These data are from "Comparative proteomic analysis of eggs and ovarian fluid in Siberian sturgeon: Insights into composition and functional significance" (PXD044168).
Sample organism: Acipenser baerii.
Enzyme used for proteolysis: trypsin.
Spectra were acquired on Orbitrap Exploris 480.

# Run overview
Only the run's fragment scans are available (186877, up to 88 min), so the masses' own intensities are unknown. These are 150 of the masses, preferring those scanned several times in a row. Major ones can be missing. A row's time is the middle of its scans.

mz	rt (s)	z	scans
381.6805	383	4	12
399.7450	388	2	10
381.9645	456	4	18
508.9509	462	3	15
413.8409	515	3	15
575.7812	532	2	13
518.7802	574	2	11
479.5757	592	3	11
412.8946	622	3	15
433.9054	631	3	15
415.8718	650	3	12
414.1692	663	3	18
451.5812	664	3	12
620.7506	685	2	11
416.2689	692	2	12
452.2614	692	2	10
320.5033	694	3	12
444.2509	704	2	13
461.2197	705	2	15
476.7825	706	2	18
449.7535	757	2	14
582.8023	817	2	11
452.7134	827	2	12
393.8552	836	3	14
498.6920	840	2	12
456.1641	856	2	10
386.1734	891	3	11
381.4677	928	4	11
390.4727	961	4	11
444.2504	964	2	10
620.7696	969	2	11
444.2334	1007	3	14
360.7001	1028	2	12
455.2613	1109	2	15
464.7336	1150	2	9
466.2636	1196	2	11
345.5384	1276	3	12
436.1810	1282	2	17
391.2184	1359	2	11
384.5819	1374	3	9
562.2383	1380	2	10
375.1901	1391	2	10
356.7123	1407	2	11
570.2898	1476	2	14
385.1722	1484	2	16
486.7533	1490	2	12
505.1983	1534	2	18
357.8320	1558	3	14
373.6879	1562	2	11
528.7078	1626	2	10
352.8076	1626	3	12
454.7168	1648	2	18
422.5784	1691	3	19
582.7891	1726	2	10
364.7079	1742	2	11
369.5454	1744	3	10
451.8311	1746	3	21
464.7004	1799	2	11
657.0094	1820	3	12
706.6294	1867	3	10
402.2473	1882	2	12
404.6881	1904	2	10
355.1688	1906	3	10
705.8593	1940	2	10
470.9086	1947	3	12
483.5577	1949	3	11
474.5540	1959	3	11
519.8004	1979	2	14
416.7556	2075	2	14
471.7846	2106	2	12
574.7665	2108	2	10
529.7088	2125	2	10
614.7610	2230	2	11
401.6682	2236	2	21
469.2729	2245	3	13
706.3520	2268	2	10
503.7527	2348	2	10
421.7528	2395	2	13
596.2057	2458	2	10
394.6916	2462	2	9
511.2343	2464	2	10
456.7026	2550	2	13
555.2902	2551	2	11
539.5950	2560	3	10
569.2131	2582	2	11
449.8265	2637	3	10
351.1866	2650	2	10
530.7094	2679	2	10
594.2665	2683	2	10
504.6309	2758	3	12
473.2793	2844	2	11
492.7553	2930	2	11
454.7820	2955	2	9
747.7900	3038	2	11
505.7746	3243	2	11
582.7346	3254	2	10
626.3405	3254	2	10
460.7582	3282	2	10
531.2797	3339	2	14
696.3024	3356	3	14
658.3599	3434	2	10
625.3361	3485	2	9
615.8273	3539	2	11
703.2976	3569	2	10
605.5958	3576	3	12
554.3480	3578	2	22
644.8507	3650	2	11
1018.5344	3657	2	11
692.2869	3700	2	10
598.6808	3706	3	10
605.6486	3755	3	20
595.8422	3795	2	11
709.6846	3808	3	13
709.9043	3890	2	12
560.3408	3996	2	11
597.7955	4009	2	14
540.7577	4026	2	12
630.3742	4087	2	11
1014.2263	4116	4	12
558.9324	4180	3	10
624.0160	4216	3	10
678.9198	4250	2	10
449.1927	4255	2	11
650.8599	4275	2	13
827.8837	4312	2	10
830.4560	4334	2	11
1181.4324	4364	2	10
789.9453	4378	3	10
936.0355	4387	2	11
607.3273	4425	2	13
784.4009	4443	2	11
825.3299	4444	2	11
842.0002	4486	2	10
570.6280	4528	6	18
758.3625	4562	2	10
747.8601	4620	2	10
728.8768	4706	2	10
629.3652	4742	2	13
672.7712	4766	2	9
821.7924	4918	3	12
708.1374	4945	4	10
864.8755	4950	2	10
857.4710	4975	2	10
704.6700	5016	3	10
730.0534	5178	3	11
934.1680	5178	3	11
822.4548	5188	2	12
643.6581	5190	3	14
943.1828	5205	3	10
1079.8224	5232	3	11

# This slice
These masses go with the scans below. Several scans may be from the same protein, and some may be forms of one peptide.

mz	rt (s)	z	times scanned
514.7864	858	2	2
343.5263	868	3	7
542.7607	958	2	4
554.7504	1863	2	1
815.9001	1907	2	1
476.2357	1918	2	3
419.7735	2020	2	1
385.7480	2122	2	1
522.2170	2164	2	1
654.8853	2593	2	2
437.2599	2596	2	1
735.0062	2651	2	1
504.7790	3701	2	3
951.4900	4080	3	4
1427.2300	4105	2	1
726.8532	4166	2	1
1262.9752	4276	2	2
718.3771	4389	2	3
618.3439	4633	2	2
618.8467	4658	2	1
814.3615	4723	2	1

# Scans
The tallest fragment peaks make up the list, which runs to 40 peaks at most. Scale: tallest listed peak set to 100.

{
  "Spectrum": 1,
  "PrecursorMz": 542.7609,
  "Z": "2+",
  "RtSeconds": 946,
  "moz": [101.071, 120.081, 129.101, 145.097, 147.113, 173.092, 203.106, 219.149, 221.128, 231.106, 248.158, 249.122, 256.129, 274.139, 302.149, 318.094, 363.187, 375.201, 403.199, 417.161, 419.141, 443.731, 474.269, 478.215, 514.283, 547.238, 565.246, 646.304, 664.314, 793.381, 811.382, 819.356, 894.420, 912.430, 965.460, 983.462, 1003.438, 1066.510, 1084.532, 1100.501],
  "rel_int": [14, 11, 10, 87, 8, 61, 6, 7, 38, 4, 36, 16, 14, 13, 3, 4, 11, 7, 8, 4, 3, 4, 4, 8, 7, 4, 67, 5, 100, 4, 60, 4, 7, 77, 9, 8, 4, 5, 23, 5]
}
Peptide candidates: {"TATFVSDDTK": "99%"}
Source protein: BZIP domain-containing protein (AOXY_G28670, A0AAD8CPS7, Acipenser oxyrinchus)
Interpreted peaks:
  120.081 F immonium
  129.101 y1-18
  145.097 a2
  147.113 y1
  173.092 b2
  221.128 internal TF-28
  248.158 y2
  249.122 internal TF
  256.129 b3-18
  274.139 b3
  318.094 internal SDD
  363.187 y3
  403.199 b4-18
  417.161 internal VSDD
  419.141 internal SDDT
  478.215 y4
  547.238 y5-18
  565.246 y5
  646.304 y6-18
  664.314 y6
  811.382 y7
  819.356 b8-18
  894.420 y8-18
  912.430 y8
  965.460 y9-18
  983.462 y9

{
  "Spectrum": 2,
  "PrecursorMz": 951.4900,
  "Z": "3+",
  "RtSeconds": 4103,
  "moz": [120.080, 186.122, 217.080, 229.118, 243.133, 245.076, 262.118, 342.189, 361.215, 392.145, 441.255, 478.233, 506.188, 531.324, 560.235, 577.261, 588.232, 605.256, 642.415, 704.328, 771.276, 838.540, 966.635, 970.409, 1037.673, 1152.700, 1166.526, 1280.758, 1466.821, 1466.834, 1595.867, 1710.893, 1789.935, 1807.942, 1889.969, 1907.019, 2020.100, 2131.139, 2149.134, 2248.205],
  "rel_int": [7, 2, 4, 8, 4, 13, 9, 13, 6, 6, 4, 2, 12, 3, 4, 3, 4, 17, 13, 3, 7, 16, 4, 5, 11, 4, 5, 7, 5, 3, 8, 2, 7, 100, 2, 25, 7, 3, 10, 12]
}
Peptide candidates: {"DEFNVVEIVPDEGEGADAKPVPLATLK": "99%"}
Source protein: BZIP domain-containing protein (AOXY_G28670, A0AAD8CPS7, Acipenser oxyrinchus)
Interpreted peaks:
  120.080 F immonium
  217.080 a2
  229.118 internal VE
  243.133 internal EI
  245.076 b2
  262.118 internal FN
  392.145 b3
  506.188 b4
  577.261 a5
  588.232 b5-17
  605.256 b5
  642.415 y6
  704.328 b6
  838.540 y8
  966.635 y9
  1037.673 y10
  1152.700 y11
  1280.758 y13
  1466.821 y15
  1595.867 y16
  1710.893 y17
  1789.935 y18-18
  1807.942 y18
  1889.969 y19-17
  1907.019 y19
  2020.100 y20
  2131.139 y21-18
  2149.134 y21
  2248.205 y22

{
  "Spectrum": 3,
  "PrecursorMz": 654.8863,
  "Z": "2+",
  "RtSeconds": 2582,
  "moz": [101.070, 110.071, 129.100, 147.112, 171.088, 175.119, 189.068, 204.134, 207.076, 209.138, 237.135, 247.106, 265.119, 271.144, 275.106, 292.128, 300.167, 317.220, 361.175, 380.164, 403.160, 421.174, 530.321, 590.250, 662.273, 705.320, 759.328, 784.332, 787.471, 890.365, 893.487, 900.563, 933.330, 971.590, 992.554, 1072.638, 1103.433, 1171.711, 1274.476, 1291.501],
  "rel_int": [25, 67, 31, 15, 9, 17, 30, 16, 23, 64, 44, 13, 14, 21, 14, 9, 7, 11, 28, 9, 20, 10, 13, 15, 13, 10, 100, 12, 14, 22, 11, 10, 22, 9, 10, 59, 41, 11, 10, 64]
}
Peptide candidates: {"HVTALSGIGGVLGK": "99%"}
Source protein: Barrier-to-autointegration factor-like protein (EOD39_9667, A0A444U026, Acipenser ruthenus)
Interpreted peaks:
  110.071 H immonium
  147.112 y1
  204.134 y2
  209.138 a2
  237.135 b2
  317.220 y3
  530.321 y6
  787.471 y9
  893.487 b10
  900.563 y10
  971.590 y11
  992.554 b11
  1072.638 y12
  1171.711 y13

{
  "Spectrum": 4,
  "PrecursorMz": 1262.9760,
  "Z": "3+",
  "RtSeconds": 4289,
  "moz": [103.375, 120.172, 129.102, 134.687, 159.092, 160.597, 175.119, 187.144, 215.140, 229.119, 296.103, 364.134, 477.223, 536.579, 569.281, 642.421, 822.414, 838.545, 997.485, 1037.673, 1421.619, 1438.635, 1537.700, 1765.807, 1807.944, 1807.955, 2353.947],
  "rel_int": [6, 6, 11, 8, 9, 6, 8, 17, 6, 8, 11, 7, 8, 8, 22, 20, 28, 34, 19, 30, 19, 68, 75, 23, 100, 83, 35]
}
Peptide candidates: {"TIC[Methylthio]LGAEAKDEFNVVEIVPDEGEGADAKPVPLATLK picked at isotope +2": "90%"}
Source protein: BZIP domain-containing protein (AOXY_G28670, A0AAD8CPS7, Acipenser oxyrinchus)
Interpreted peaks:
  129.102 y1-18
  187.144 a2
  215.140 b2
  229.119 internal VE
  364.134 b3
  477.223 b4
  642.421 y6
  838.545 y8
  1037.673 y10
  1421.619 b13-17
  1438.635 b13
  1537.700 b14
  1765.807 b16
  1807.944 y18

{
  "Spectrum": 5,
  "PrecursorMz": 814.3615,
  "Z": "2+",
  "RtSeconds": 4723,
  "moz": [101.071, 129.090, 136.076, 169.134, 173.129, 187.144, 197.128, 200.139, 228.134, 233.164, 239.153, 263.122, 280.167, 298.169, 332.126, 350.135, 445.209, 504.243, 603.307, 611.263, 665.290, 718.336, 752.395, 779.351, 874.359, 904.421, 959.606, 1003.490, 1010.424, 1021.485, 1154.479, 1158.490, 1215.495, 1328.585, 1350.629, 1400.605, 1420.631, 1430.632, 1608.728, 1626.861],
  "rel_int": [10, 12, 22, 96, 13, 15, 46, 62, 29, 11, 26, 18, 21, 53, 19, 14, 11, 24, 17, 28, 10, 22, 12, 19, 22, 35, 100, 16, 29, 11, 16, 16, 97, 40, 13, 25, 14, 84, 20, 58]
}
Peptide candidates: {"NIC[Methylthio]FTVWDVGGQDK": "90%"}
Source protein: ADP-ribosylation factor (ARF4, A0AAD8CXE0, Acipenser oxyrinchus)
Interpreted peaks:
  101.071 Q immonium
  200.139 a2
  228.134 b2
  504.243 y5
  603.307 y6
  718.336 y7
  904.421 y8
  1003.490 y9
  1400.605 y12

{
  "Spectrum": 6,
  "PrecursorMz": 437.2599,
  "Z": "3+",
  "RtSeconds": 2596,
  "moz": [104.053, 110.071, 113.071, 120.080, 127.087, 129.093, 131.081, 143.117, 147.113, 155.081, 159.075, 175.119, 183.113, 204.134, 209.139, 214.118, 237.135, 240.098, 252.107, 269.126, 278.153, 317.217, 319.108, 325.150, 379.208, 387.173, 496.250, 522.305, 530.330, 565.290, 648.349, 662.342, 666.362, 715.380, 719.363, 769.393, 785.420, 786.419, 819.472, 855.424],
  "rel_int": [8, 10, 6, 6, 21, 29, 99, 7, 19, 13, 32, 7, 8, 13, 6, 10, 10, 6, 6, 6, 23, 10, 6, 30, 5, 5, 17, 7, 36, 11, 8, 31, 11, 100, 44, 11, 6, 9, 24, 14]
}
Peptide candidates: {"HVTALSGIGGVLGK picked at isotope +1": "99%"}
Source protein: Barrier-to-autointegration factor-like protein (EOD39_9667, A0A444U026, Acipenser ruthenus)
Interpreted peaks:
  110.071 H immonium
  147.113 y1
  204.134 y2
  209.139 a2
  237.135 b2
  317.217 y3
  522.305 b5
  530.330 y6
  648.349 b7-18
  666.362 b7

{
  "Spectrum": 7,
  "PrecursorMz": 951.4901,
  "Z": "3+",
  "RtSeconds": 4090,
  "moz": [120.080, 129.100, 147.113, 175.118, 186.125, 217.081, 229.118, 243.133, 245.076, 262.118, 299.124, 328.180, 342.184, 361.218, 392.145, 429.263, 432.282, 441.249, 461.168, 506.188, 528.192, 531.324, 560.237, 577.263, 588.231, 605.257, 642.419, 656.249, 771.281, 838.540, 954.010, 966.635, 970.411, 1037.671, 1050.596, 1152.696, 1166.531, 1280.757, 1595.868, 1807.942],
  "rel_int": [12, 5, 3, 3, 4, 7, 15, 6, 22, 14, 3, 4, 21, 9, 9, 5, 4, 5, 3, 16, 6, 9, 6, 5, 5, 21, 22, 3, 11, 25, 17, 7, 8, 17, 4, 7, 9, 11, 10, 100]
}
The same precursor as scan 2 and at about the same time. The peaks in common include scan 2's y6, y8, y9, y10, y11, y13, y16 and y18.
Peptide candidates: {"DEFNVVEIVPDEGEGADAKPVPLATLK": "99%"}
Source protein: BZIP domain-containing protein (AOXY_G28670, A0AAD8CPS7, Acipenser oxyrinchus)
Interpreted peaks:
  120.080 F immonium
  147.113 y1
  217.081 a2
  229.118 internal VE
  243.133 internal EI
  245.076 b2
  262.118 internal FN
  392.145 b3
  432.282 y4
  506.188 b4
  528.192 internal PDEGE
  577.263 a5
  588.231 b5-17
  605.257 b5
  642.419 y6
  838.540 y8
  954.010 y19^2+
  966.635 y9
  1037.671 y10
  1152.696 y11
  1280.757 y13
  1595.868 y16
  1807.942 y18

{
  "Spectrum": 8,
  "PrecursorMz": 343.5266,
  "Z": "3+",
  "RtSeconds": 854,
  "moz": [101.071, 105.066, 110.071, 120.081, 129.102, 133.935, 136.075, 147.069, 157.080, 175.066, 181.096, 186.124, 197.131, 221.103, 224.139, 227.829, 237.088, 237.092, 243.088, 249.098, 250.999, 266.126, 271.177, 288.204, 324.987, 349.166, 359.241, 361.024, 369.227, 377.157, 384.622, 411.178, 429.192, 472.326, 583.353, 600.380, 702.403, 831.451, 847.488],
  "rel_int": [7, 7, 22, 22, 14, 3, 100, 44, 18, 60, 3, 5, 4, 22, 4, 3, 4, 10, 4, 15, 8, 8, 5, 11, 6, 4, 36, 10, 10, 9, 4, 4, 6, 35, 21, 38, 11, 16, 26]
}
Peptide candidates: {"YQHQLALR": "99%"}
Source protein: BZIP domain-containing protein (AOXY_G28670, A0AAD8CPS7, Acipenser oxyrinchus)
Interpreted peaks:
  101.071 Q immonium
  110.071 H immonium
  136.075 Y immonium
  266.126 internal QH
  271.177 y2-17
  288.204 y2
  359.241 y3
  369.227 y6^2+
  411.178 b3-18
  429.192 b3
  472.326 y4
  583.353 y5-17
  600.380 y5

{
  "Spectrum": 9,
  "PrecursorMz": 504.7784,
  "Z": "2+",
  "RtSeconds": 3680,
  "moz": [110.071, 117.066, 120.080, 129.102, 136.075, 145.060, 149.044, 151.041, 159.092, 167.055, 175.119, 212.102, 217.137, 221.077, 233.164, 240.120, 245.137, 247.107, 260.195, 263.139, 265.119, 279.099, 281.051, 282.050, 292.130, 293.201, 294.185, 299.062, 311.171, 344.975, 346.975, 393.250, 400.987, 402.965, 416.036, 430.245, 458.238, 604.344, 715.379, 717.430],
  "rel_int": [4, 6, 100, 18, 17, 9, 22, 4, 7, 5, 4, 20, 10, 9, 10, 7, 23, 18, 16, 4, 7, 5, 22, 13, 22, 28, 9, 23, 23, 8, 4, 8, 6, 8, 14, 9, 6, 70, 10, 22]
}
Peptide candidates: {"SGFLPNVFK": "98%"}
Source protein: Carboxymuconolactone decarboxylase-like domain-containing protein (EOD39_11425, A0A444UNS5, Acipenser ruthenus)
Interpreted peaks:
  117.066 a2
  120.080 F immonium
  129.102 y1-18
  145.060 b2
  212.102 internal PN
  292.130 b3
  294.185 y2
  311.171 internal PNV
  393.250 y3
  458.238 internal PNVF
  604.344 y5
  715.379 b7
  717.430 y6

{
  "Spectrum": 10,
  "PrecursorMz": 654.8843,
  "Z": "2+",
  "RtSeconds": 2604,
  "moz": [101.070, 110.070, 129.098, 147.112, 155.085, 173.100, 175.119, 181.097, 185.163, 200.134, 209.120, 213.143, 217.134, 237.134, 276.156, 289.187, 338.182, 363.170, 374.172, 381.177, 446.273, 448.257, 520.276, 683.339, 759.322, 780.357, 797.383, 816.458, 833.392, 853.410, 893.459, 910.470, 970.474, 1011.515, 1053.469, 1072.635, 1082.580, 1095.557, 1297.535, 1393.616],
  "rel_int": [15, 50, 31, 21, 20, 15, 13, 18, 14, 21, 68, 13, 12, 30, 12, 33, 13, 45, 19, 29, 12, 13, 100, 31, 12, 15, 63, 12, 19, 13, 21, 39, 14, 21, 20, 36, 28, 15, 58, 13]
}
The same precursor as scan 3 and at about the same time. The peaks in common include that scan's b2, y1 and y12.
Peptide candidates: {"HVTALSGIGGVLGK": "60%", "something unlisted": "40%"}
Source protein: Barrier-to-autointegration factor-like protein (EOD39_9667, A0A444U026, Acipenser ruthenus), if the peptide is right
Interpreted peaks:
  110.070 H immonium
  147.112 y1
  237.134 b2
  338.182 b3
  1072.635 y12

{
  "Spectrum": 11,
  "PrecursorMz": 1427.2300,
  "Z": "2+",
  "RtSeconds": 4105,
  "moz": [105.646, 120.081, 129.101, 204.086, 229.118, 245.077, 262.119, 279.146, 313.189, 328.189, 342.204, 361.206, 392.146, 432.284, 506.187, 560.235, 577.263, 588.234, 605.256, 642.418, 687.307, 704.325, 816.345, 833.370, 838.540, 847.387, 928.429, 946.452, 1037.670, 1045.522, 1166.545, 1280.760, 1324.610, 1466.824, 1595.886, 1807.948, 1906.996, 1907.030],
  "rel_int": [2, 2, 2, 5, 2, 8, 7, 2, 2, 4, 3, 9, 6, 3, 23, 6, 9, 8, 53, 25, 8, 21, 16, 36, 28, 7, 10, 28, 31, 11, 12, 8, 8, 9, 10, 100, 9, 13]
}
Peptide candidates: {"DEFNVVEIVPDEGEGADAKPVPLATLK picked at isotope +1": "99%"}
Source protein: BZIP domain-containing protein (AOXY_G28670, A0AAD8CPS7, Acipenser oxyrinchus)
Interpreted peaks:
  120.081 F immonium
  129.101 y1-18
  229.118 internal VE
  245.077 b2
  262.119 internal FN
  313.189 internal NVV
  328.189 internal VVE
  342.204 internal VEI
  392.146 b3
  432.284 y4
  506.187 b4
  577.263 a5
  588.234 b5-17
  605.256 b5
  642.418 y6
  687.307 b6-17
  704.325 b6
  816.345 b7-17
  833.370 b7
  838.540 y8
  946.452 b8
  1037.670 y10
  1045.522 b9
  1280.760 y13
  1466.824 y15
  1807.948 y18
  1906.996 y19

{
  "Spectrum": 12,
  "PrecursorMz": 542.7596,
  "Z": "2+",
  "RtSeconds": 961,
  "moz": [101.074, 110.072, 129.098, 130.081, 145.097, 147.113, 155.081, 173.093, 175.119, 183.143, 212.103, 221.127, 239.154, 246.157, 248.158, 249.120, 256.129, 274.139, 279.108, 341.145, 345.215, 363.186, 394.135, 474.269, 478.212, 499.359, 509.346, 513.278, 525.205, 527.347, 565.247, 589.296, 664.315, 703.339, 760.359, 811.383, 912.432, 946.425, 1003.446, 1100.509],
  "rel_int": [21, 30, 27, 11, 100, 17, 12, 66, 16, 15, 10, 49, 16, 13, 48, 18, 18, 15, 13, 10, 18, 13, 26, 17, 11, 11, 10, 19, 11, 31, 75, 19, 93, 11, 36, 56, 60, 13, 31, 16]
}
The same precursor as scan 1 and at about the same time. The peaks in common include that scan's y1, y2, y3, y4, y5, y6, y7 and y8.
Peptide candidates: {"TATFVSDDTK": "99%"}
Source protein: BZIP domain-containing protein (AOXY_G28670, A0AAD8CPS7, Acipenser oxyrinchus)
Interpreted peaks:
  145.097 a2
  147.113 y1
  155.081 b2-18
  173.093 b2
  248.158 y2
  256.129 b3-18
  274.139 b3
  363.186 y3
  478.212 y4
  565.247 y5
  589.296 b6-18
  664.315 y6
  811.383 y7
  912.432 y8

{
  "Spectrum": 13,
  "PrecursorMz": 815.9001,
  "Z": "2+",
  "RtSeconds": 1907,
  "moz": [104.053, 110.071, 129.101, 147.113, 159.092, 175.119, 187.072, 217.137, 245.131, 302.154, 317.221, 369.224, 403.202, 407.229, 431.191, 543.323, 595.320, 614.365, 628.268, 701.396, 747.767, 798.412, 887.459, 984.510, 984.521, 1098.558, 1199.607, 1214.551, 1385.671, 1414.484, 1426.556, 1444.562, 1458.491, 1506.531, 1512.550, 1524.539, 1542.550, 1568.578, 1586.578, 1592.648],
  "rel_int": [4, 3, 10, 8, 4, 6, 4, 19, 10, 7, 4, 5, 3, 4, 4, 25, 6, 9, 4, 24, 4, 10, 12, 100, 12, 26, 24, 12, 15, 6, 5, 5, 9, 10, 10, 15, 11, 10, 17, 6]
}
Peptide candidates: {"MLGETNPADSAPGTIR picked at isotope +1": "99%"}
Source protein: Nucleoside diphosphate kinase (EOD39_10947, A0A662YSZ8, Acipenser ruthenus)
Interpreted peaks:
  104.053 M immonium
  175.119 y1
  187.072 internal GE
  217.137 a2
  245.131 b2
  302.154 b3
  403.202 a4
  431.191 b4
  543.323 y5
  614.365 y6
  628.268 b6-18
  701.396 y7
  798.412 y8-18
  887.459 y9
  984.510 y10
  1098.558 y11
  1199.607 y12
  1385.671 y14

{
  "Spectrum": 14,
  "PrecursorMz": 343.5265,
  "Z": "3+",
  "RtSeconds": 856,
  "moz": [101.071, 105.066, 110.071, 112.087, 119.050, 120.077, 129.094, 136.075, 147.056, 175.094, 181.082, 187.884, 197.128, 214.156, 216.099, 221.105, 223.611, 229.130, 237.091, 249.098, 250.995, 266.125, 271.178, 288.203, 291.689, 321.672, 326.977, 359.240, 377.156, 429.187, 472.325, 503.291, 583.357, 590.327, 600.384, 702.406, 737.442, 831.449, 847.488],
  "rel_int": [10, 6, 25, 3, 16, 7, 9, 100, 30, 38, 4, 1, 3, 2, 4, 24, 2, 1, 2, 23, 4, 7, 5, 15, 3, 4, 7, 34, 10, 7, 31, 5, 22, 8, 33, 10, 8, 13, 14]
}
Same precursor as scan 8 and at about the same time. The peaks in common include that scan's b3, y2, y3, y4 and y5.
Peptide candidates: {"YQHQLALR": "99%"}
Source protein: BZIP domain-containing protein (AOXY_G28670, A0AAD8CPS7, Acipenser oxyrinchus)
Interpreted peaks:
  101.071 Q immonium
  110.071 H immonium
  112.087 R-17 immonium
  136.075 Y immonium
  266.125 internal QH
  271.178 y2-17
  288.203 y2
  359.240 y3
  429.187 b3
  472.325 y4
  583.357 y5-17
  600.384 y5
  737.442 y6

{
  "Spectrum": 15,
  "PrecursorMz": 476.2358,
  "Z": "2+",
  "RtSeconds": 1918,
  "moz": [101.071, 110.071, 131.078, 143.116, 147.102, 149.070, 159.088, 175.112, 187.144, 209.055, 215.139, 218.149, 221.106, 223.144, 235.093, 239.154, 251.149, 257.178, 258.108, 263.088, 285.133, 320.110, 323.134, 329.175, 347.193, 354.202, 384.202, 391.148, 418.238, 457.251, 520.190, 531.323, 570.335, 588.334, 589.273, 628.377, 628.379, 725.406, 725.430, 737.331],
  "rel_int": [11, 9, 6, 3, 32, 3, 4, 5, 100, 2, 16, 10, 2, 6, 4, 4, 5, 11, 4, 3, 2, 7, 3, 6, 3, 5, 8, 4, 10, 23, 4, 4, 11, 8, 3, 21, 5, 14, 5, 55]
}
Peptide candidates: {"TIC[Methylthio]LGAEAK": "90%"}
Source protein: BZIP domain-containing protein (AOXY_G28670, A0AAD8CPS7, Acipenser oxyrinchus)
Interpreted peaks:
  187.144 a2
  215.139 b2
  218.149 y2
  235.093 internal IC[Methylthio]-28
  258.108 internal GAE
  263.088 internal IC[Methylthio]
  320.110 internal C[Methylthio]LG
  347.193 y3
  391.148 internal C[Methylthio]LGA
  588.334 y6
  737.331 y7

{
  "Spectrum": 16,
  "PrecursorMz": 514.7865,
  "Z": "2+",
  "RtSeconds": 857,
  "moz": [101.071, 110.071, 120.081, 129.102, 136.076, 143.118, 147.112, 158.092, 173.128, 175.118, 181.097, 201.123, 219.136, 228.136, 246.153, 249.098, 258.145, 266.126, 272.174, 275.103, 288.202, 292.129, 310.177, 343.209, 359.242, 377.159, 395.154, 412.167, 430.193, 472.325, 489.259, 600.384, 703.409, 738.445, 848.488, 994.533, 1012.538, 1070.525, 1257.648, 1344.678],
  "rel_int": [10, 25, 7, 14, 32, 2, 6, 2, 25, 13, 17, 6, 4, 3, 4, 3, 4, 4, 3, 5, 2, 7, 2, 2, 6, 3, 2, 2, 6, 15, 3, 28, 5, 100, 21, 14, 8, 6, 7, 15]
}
The same neutral mass as scan 8, in a different charge state and at about the same time. Shared peaks include that scan's y2, y3, y4 and y5.
Peptide candidates: {"YQHQLALR": "99%"}
Source protein: BZIP domain-containing protein (AOXY_G28670, A0AAD8CPS7, Acipenser oxyrinchus)
Interpreted peaks:
  101.071 Q immonium
  110.071 H immonium
  136.076 Y immonium
  158.092 y1-17
  175.118 y1
  275.103 b2-17
  288.202 y2
  292.129 b2
  359.242 y3
  412.167 b3-17
  472.325 y4
  600.384 y5
  848.488 y7-17

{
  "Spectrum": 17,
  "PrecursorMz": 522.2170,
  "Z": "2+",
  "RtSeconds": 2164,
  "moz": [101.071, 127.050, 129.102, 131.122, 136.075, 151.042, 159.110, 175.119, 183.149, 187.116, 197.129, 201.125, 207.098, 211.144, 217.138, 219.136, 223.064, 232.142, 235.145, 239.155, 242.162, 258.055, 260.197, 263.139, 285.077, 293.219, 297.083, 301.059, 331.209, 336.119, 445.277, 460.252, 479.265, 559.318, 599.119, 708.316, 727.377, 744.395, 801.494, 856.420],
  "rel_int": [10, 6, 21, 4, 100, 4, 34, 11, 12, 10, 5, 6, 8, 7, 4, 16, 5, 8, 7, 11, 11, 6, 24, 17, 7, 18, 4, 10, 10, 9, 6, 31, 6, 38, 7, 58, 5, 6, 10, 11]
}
Peptide candidates: {"GDYC[Methylthio]VEVGR": "99%"}
Source protein: Nucleoside diphosphate kinase (EOD39_10947, A0A662YSZ8, Acipenser ruthenus)
Interpreted peaks:
  136.075 Y immonium
  175.119 y1
  232.142 y2
  331.209 y3
  336.119 b3
  460.252 y4
  559.318 y5
  708.316 y6

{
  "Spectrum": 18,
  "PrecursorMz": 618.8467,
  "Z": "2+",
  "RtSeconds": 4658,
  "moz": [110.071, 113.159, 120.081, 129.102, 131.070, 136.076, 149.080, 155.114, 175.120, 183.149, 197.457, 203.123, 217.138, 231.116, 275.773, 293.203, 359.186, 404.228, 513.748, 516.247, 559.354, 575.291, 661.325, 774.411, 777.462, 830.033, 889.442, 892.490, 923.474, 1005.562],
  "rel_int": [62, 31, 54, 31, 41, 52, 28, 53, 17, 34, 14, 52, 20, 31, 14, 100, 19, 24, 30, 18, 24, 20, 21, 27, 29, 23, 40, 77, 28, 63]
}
Peptide candidates: {"VMLDFALAISR picked at isotope +1": "99%"}
Source protein: Carboxymuconolactone decarboxylase-like domain-containing protein (EOD39_11425, A0A444UNS5, Acipenser ruthenus)
Interpreted peaks:
  120.081 F immonium
  175.120 y1
  203.123 a2
  231.116 b2
  559.354 y5
  777.462 y7
  892.490 y8
  1005.562 y9

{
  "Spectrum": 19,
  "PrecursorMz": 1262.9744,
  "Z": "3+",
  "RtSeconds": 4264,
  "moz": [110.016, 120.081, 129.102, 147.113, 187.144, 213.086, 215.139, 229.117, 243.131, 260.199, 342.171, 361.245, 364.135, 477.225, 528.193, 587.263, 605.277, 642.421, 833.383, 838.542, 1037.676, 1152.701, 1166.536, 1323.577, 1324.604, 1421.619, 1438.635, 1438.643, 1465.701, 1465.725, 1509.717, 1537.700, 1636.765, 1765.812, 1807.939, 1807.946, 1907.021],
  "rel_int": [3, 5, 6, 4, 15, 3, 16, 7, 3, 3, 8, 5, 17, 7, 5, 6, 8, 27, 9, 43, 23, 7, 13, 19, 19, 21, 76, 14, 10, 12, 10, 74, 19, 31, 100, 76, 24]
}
Peptide candidates: {"TIC[Methylthio]LGAEAKDEFNVVEIVPDEGEGADAKPVPLATLK picked at isotope +2": "99%"}
Source protein: BZIP domain-containing protein (AOXY_G28670, A0AAD8CPS7, Acipenser oxyrinchus)
Interpreted peaks:
  120.081 F immonium
  129.102 y1-18
  147.113 y1
  187.144 a2
  213.086 internal PD
  215.139 b2
  229.117 internal VE
  260.199 y2
  361.245 y3
  364.135 b3
  477.225 b4
  528.193 internal PDEGE
  587.263 b6-18
  605.277 b6
  642.421 y6
  838.542 y8
  1037.676 y10
  1152.701 y11
  1324.604 b12
  1421.619 b13-17
  1438.635 b13
  1465.701 b28-17^2+
  1509.717 a14
  1537.700 b14
  1636.765 b15
  1765.812 b16
  1807.946 y18
  1907.021 y19

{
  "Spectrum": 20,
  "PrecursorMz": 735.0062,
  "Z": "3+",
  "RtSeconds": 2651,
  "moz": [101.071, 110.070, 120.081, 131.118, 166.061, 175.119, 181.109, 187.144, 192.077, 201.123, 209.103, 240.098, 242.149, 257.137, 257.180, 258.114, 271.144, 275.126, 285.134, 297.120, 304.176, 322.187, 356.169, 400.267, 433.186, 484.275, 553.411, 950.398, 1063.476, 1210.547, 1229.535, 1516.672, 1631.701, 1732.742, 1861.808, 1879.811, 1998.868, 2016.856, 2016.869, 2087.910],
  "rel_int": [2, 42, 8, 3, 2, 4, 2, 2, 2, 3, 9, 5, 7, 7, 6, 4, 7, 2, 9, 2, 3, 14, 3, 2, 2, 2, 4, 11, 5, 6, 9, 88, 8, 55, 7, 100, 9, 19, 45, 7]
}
Peptide candidates: {"IAHFTDMRPNEEFYSMGR picked at isotope +2": "90%"}
Source protein: Carboxymuconolactone decarboxylase-like domain-containing protein (EOD39_11425, A0A444UNS5, Acipenser ruthenus)
Interpreted peaks:
  110.070 H immonium
  120.081 F immonium
  175.119 y1
  181.109 internal AH-28
  209.103 internal AH
  257.137 internal HF-28
  285.134 internal HF
  304.176 b3-18
  322.187 b3
  356.169 internal AHF
  433.186 y4-17
  1229.535 y10
  1516.672 y12
  1631.701 y13
  1732.742 y14
  1861.808 y15-18
  1879.811 y15
  1998.868 y16-18
  2016.869 y16
  2087.910 y17

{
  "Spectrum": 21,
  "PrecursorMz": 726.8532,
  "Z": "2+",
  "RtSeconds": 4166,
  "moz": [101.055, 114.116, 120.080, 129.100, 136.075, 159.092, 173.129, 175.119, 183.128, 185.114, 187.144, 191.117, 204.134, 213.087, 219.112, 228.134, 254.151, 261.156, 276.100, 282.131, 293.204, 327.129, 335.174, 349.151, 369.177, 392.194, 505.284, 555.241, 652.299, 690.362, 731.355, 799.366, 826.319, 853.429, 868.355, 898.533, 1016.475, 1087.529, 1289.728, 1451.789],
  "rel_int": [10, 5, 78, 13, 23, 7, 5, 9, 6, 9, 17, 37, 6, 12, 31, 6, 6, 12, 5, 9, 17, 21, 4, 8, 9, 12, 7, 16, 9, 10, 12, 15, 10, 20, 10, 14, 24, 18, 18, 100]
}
Peptide candidates: {"AFFAYYNALMNK": "99%"}
Source protein: Carboxymuconolactone decarboxylase-like domain-containing protein (EOD39_11425, A0A444UNS5, Acipenser ruthenus)
Interpreted peaks:
  120.080 F immonium
  136.075 Y immonium
  191.117 a2
  219.112 b2
  261.156 y2
  349.151 internal YNA
  392.194 y3
  505.284 y4
  690.362 y6
  853.429 y7
  1016.475 y8
  1087.529 y9

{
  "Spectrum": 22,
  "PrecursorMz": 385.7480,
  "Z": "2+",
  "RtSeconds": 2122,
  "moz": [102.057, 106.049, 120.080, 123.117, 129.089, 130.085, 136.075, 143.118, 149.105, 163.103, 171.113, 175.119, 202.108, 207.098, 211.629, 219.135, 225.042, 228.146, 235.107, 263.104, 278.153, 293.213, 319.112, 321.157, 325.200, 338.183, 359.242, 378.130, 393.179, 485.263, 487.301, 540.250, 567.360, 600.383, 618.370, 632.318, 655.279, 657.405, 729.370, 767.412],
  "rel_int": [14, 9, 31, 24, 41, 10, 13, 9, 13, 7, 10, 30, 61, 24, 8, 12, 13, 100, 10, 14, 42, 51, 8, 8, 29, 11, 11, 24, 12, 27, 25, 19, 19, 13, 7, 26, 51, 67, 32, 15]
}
Peptide candidates: {"LGLQALR": "90%"}
Source protein: ADP-ribosylation factor (ARF4, A0AAD8CXE0, Acipenser oxyrinchus)
Interpreted peaks:
  143.118 a2
  171.113 b2
  175.119 y1
  359.242 y3
  487.301 y4
  600.383 y5
  657.405 y6

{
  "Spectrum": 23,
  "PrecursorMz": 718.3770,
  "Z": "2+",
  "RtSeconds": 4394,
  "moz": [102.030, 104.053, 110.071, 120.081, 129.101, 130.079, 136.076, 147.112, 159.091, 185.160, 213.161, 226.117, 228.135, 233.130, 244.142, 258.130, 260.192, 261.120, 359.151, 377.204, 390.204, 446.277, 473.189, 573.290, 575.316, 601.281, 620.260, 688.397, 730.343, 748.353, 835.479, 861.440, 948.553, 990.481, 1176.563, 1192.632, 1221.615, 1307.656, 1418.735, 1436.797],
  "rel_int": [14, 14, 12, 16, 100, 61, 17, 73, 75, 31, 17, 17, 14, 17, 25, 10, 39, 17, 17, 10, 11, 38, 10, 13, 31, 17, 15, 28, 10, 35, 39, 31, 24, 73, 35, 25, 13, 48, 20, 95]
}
Peptide candidates: {"KDDELFIEWLK": "99%"}
Source protein: Barrier-to-autointegration factor-like protein (EOD39_9667, A0A444U026, Acipenser ruthenus)
Interpreted peaks:
  120.081 F immonium
  129.101 y1-18
  147.112 y1
  159.091 W immonium
  226.117 b2-18
  359.151 b3
  390.204 internal ELF
  446.277 y3
  473.189 internal DDEL
  573.290 a5
  575.316 y4
  601.281 b5
  688.397 y5
  730.343 b6-18
  748.353 b6
  835.479 y6
  861.440 b7
  948.553 y7
  990.481 b8
  1176.563 b9
  1192.632 y9
  1307.656 y10

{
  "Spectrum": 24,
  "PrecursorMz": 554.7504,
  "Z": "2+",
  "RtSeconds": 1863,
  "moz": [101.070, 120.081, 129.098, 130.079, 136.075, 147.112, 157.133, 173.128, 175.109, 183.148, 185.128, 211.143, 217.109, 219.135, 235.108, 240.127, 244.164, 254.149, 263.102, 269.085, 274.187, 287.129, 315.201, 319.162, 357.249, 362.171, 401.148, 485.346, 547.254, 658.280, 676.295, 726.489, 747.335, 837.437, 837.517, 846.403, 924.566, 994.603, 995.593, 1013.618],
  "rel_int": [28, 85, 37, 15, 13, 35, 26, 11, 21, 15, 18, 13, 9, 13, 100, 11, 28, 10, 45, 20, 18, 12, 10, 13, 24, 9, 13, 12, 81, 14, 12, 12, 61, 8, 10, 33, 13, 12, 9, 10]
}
Peptide candidates: {"DFVAEPMGDK": "99%"}
Source protein: Barrier-to-autointegration factor-like protein (EOD39_9667, A0A444U026, Acipenser ruthenus)
Interpreted peaks:
  120.081 F immonium
  147.112 y1
  235.108 a2
  263.102 b2
  319.162 y3
  362.171 b3
  401.148 internal PMGD
  547.254 y5
  658.280 y6-18
  676.295 y6
  747.335 y7
  846.403 y8

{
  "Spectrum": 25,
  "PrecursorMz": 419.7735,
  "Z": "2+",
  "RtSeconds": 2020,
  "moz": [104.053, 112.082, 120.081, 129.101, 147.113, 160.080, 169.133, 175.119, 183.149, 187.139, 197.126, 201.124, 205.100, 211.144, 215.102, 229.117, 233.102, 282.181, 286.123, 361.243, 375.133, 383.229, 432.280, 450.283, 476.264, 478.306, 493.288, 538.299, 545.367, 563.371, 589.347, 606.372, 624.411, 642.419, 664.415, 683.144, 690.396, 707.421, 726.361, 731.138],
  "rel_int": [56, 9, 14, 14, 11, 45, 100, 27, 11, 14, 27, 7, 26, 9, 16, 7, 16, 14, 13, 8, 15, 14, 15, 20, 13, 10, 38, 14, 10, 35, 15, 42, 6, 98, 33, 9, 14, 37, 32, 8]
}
Compared with scan 7, this peptide measures about 2013.92 Da lighter. The peaks in common include scan 7's y1, y4 and y6.
Peptide candidates: {"PVPLATLK": "98%"}
Source protein: BZIP domain-containing protein (AOXY_G28670, A0AAD8CPS7, Acipenser oxyrinchus)
Interpreted peaks:
  129.101 y1-18
  147.113 y1
  169.133 a2
  197.126 b2
  282.181 internal PLA
  361.243 y3
  383.229 internal PLAT
  432.280 y4
  478.306 b5
  545.367 y5
  624.411 y6-18
  642.419 y6

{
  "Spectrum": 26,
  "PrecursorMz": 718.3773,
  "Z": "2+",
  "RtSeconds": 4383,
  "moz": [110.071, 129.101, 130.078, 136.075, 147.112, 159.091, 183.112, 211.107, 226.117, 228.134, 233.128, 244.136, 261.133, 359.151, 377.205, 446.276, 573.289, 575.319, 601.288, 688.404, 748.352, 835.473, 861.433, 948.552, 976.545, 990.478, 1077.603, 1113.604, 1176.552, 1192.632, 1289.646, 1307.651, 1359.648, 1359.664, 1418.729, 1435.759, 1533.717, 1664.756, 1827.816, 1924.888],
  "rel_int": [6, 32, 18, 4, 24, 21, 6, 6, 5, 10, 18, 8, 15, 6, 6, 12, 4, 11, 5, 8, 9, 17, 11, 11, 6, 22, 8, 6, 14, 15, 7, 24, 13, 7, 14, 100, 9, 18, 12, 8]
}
The same precursor as scan 23 and at about the same time. Shared peaks include that scan's y1, y3, y4, y5, y6, y7, y9 and y10.
Peptide candidates: {"KDDELFIEWLK": "99%"}
Source protein: Barrier-to-autointegration factor-like protein (EOD39_9667, A0A444U026, Acipenser ruthenus)
Interpreted peaks:
  129.101 y1-18
  147.112 y1
  159.091 W immonium
  226.117 b2-18
  359.151 b3
  446.276 y3
  573.289 a5
  575.319 y4
  601.288 b5
  688.404 y5
  748.352 b6
  835.473 y6
  861.433 b7
  948.552 y7
  990.478 b8
  1077.603 y8
  1176.552 b9
  1192.632 y9
  1289.646 b10
  1307.651 y10
Looks chimeric with: INPYMSSPC[Methylthio]HIEMILTEK, charge 3, m/z 718.00; its peaks: b2 228.134, y3 377.205, y8 976.545, y9 1113.604, y11 1359.648, y13 1533.717, y14 1664.756, y15 1827.816

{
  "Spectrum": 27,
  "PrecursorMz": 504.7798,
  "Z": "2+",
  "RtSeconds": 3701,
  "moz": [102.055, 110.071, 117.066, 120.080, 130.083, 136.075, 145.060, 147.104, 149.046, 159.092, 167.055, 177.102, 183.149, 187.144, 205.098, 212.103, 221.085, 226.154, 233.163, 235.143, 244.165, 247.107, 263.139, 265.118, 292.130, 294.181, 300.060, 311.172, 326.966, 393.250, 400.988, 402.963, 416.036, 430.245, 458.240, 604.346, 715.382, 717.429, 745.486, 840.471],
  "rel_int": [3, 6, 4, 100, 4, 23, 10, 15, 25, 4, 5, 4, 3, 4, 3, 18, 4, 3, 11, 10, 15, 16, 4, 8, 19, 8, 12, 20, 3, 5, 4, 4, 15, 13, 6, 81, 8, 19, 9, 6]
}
Same precursor as scan 9 and at about the same time. The peaks in common include scan 9's b2, b3, b7, y2, y3, y5 and y6.
Peptide candidates: {"SGFLPNVFK": "99%"}
Source protein: Carboxymuconolactone decarboxylase-like domain-containing protein (EOD39_11425, A0A444UNS5, Acipenser ruthenus)
Interpreted peaks:
  117.066 a2
  120.080 F immonium
  145.060 b2
  177.102 internal GF-28
  205.098 internal GF
  212.103 internal PN
  292.130 b3
  294.181 y2
  311.172 internal PNV
  393.250 y3
  458.240 internal PNVF
  604.346 y5
  715.382 b7
  717.429 y6

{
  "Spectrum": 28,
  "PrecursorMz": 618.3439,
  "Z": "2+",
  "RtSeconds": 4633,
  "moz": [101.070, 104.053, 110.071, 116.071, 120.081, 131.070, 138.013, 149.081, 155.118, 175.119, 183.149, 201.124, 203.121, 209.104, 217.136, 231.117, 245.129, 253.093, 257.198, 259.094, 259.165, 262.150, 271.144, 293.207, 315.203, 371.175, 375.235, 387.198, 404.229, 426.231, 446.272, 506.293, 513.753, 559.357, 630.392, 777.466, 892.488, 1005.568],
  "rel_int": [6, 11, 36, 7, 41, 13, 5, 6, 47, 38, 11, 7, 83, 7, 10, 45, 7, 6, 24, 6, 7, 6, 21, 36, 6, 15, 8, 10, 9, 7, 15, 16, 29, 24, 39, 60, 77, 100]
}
Peptide candidates: {"VMLDFALAISR": "99%"}
Source protein: Carboxymuconolactone decarboxylase-like domain-containing protein (EOD39_11425, A0A444UNS5, Acipenser ruthenus)
Interpreted peaks:
  104.053 M immonium
  120.081 F immonium
  175.119 y1
  201.124 internal IS
  203.121 a2
  231.117 b2
  245.129 y2-17
  262.150 y2
  375.235 y3
  446.272 y4
  559.357 y5
  630.392 y6
  777.466 y7
  892.488 y8
  1005.568 y9

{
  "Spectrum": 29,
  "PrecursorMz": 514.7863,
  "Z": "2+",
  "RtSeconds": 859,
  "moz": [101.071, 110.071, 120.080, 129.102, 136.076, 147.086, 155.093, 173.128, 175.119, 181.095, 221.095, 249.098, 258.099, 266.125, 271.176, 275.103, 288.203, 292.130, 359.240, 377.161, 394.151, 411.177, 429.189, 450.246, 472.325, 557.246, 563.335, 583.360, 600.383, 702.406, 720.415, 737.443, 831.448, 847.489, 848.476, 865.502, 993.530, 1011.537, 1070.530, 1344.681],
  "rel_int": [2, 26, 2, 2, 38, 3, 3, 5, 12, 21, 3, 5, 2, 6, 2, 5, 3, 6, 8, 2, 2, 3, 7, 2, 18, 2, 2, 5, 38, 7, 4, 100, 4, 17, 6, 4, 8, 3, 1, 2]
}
The same neutral mass as scan 8, in a different charge state and at about the same time. The peaks in common include that scan's b3, y2, y3, y4 and y5.
Peptide candidates: {"YQHQLALR": "99%"}
Source protein: BZIP domain-containing protein (AOXY_G28670, A0AAD8CPS7, Acipenser oxyrinchus)
Interpreted peaks:
  101.071 Q immonium
  110.071 H immonium
  136.076 Y immonium
  175.119 y1
  266.125 internal QH
  271.176 y2-17
  275.103 b2-17
  288.203 y2
  292.130 b2
  359.240 y3
  411.177 b3-18
  429.189 b3
  450.246 internal HQLA
  472.325 y4
  557.246 b4
  583.360 y5-17
  600.383 y5
  720.415 y6-17
  737.443 y6
  848.476 y7-17
  865.502 y7

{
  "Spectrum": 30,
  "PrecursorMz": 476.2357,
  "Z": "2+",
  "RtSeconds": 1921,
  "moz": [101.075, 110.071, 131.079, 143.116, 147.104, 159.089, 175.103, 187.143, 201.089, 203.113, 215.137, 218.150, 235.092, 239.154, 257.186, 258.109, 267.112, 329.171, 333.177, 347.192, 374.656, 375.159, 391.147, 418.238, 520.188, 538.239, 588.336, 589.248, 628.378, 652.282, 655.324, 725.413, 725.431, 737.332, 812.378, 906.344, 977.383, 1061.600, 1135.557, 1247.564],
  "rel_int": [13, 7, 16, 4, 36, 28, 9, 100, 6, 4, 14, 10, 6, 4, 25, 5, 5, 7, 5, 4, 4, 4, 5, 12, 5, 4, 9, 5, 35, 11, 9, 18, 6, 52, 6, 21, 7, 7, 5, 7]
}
The same precursor as scan 15 and at about the same time. The peaks in common include scan 15's b2, y2, y3, y6 and y7.
Peptide candidates: {"TIC[Methylthio]LGAEAK": "99%"}
Source protein: BZIP domain-containing protein (AOXY_G28670, A0AAD8CPS7, Acipenser oxyrinchus)
Interpreted peaks:
  187.143 a2
  215.137 b2
  218.150 y2
  258.109 internal GAE
  347.192 y3
  391.147 internal C[Methylthio]LGA
  588.336 y6
  737.332 y7

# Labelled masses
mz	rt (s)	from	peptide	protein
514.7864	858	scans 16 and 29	YQHQLALR	BZIP domain-containing protein (A0AAD8CPS7)
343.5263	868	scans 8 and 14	YQHQLALR	BZIP domain-containing protein (A0AAD8CPS7)
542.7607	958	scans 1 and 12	TATFVSDDTK	BZIP domain-containing protein (A0AAD8CPS7)
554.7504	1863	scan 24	DFVAEPMGDK	Barrier-to-autointegration factor-like protein (A0A444U026)
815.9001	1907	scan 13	MLGETNPADSAPGTIR picked at isotope +1	Nucleoside diphosphate kinase (A0A662YSZ8)
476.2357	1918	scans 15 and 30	TIC[Methylthio]LGAEAK	BZIP domain-containing protein (A0AAD8CPS7)
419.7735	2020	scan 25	PVPLATLK	BZIP domain-containing protein (A0AAD8CPS7)
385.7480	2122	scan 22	LGLQALR	ARF4
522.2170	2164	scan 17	GDYC[Methylthio]VEVGR	Nucleoside diphosphate kinase (A0A662YSZ8)
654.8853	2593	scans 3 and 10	HVTALSGIGGVLGK	Barrier-to-autointegration factor-like protein (A0A444U026)
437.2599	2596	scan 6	HVTALSGIGGVLGK picked at isotope +1	Barrier-to-autointegration factor-like protein (A0A444U026)
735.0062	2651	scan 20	IAHFTDMRPNEEFYSMGR picked at isotope +2	Carboxymuconolactone decarboxylase-like domain-containing protein (A0A444UNS5)
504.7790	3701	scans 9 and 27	SGFLPNVFK	Carboxymuconolactone decarboxylase-like domain-containing protein (A0A444UNS5)
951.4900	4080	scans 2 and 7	DEFNVVEIVPDEGEGADAKPVPLATLK	BZIP domain-containing protein (A0AAD8CPS7)
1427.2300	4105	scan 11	DEFNVVEIVPDEGEGADAKPVPLATLK picked at isotope +1	BZIP domain-containing protein (A0AAD8CPS7)
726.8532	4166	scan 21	AFFAYYNALMNK	Carboxymuconolactone decarboxylase-like domain-containing protein (A0A444UNS5)
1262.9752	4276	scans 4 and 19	TIC[Methylthio]LGAEAKDEFNVVEIVPDEGEGADAKPVPLATLK picked at isotope +2	BZIP domain-containing protein (A0AAD8CPS7)
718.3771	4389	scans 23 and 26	KDDELFIEWLK	Barrier-to-autointegration factor-like protein (A0A444U026)
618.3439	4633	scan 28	VMLDFALAISR	Carboxymuconolactone decarboxylase-like domain-containing protein (A0A444UNS5)
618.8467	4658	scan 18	VMLDFALAISR picked at isotope +1	Carboxymuconolactone decarboxylase-like domain-containing protein (A0A444UNS5)
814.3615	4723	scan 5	NIC[Methylthio]FTVWDVGGQDK	ARF4

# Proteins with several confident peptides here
- Scans 1, 2, 4, 7, 8, 11, 12, 14, 15, 16, 19, 25, 29 and 30: 6 peptides of BZIP domain-containing protein (AOXY_G28670, A0AAD8CPS7, Acipenser oxyrinchus). These scans cover residues 299-352 of its 473 residues.
- Scans 3, 6, 23, 24 and 26: 3 peptides of Barrier-to-autointegration factor-like protein (EOD39_9667, A0A444U026, Acipenser ruthenus). These scans cover residues 10-33 and 55-65 of its 90 residues. Scan 10 may belong here too.
- Scans 5 and 22: 2 peptides of ADP-ribosylation factor (ARF4, A0AAD8CXE0, Acipenser oxyrinchus). These scans cover residues 60-73 and 143-149 of its 180 residues.
- Scans 9, 18, 20, 21, 27 and 28: 4 peptides of Carboxymuconolactone decarboxylase-like domain-containing protein (EOD39_11425, A0A444UNS5, Acipenser ruthenus). These scans cover residues 81-89, 100-111, 173-183 and 221-238 of its 249 residues.
- Scans 13 and 17: 2 peptides of Nucleoside diphosphate kinase (EOD39_10947, A0A662YSZ8, Acipenser ruthenus). These scans cover residues 106-130 of its 168 residues.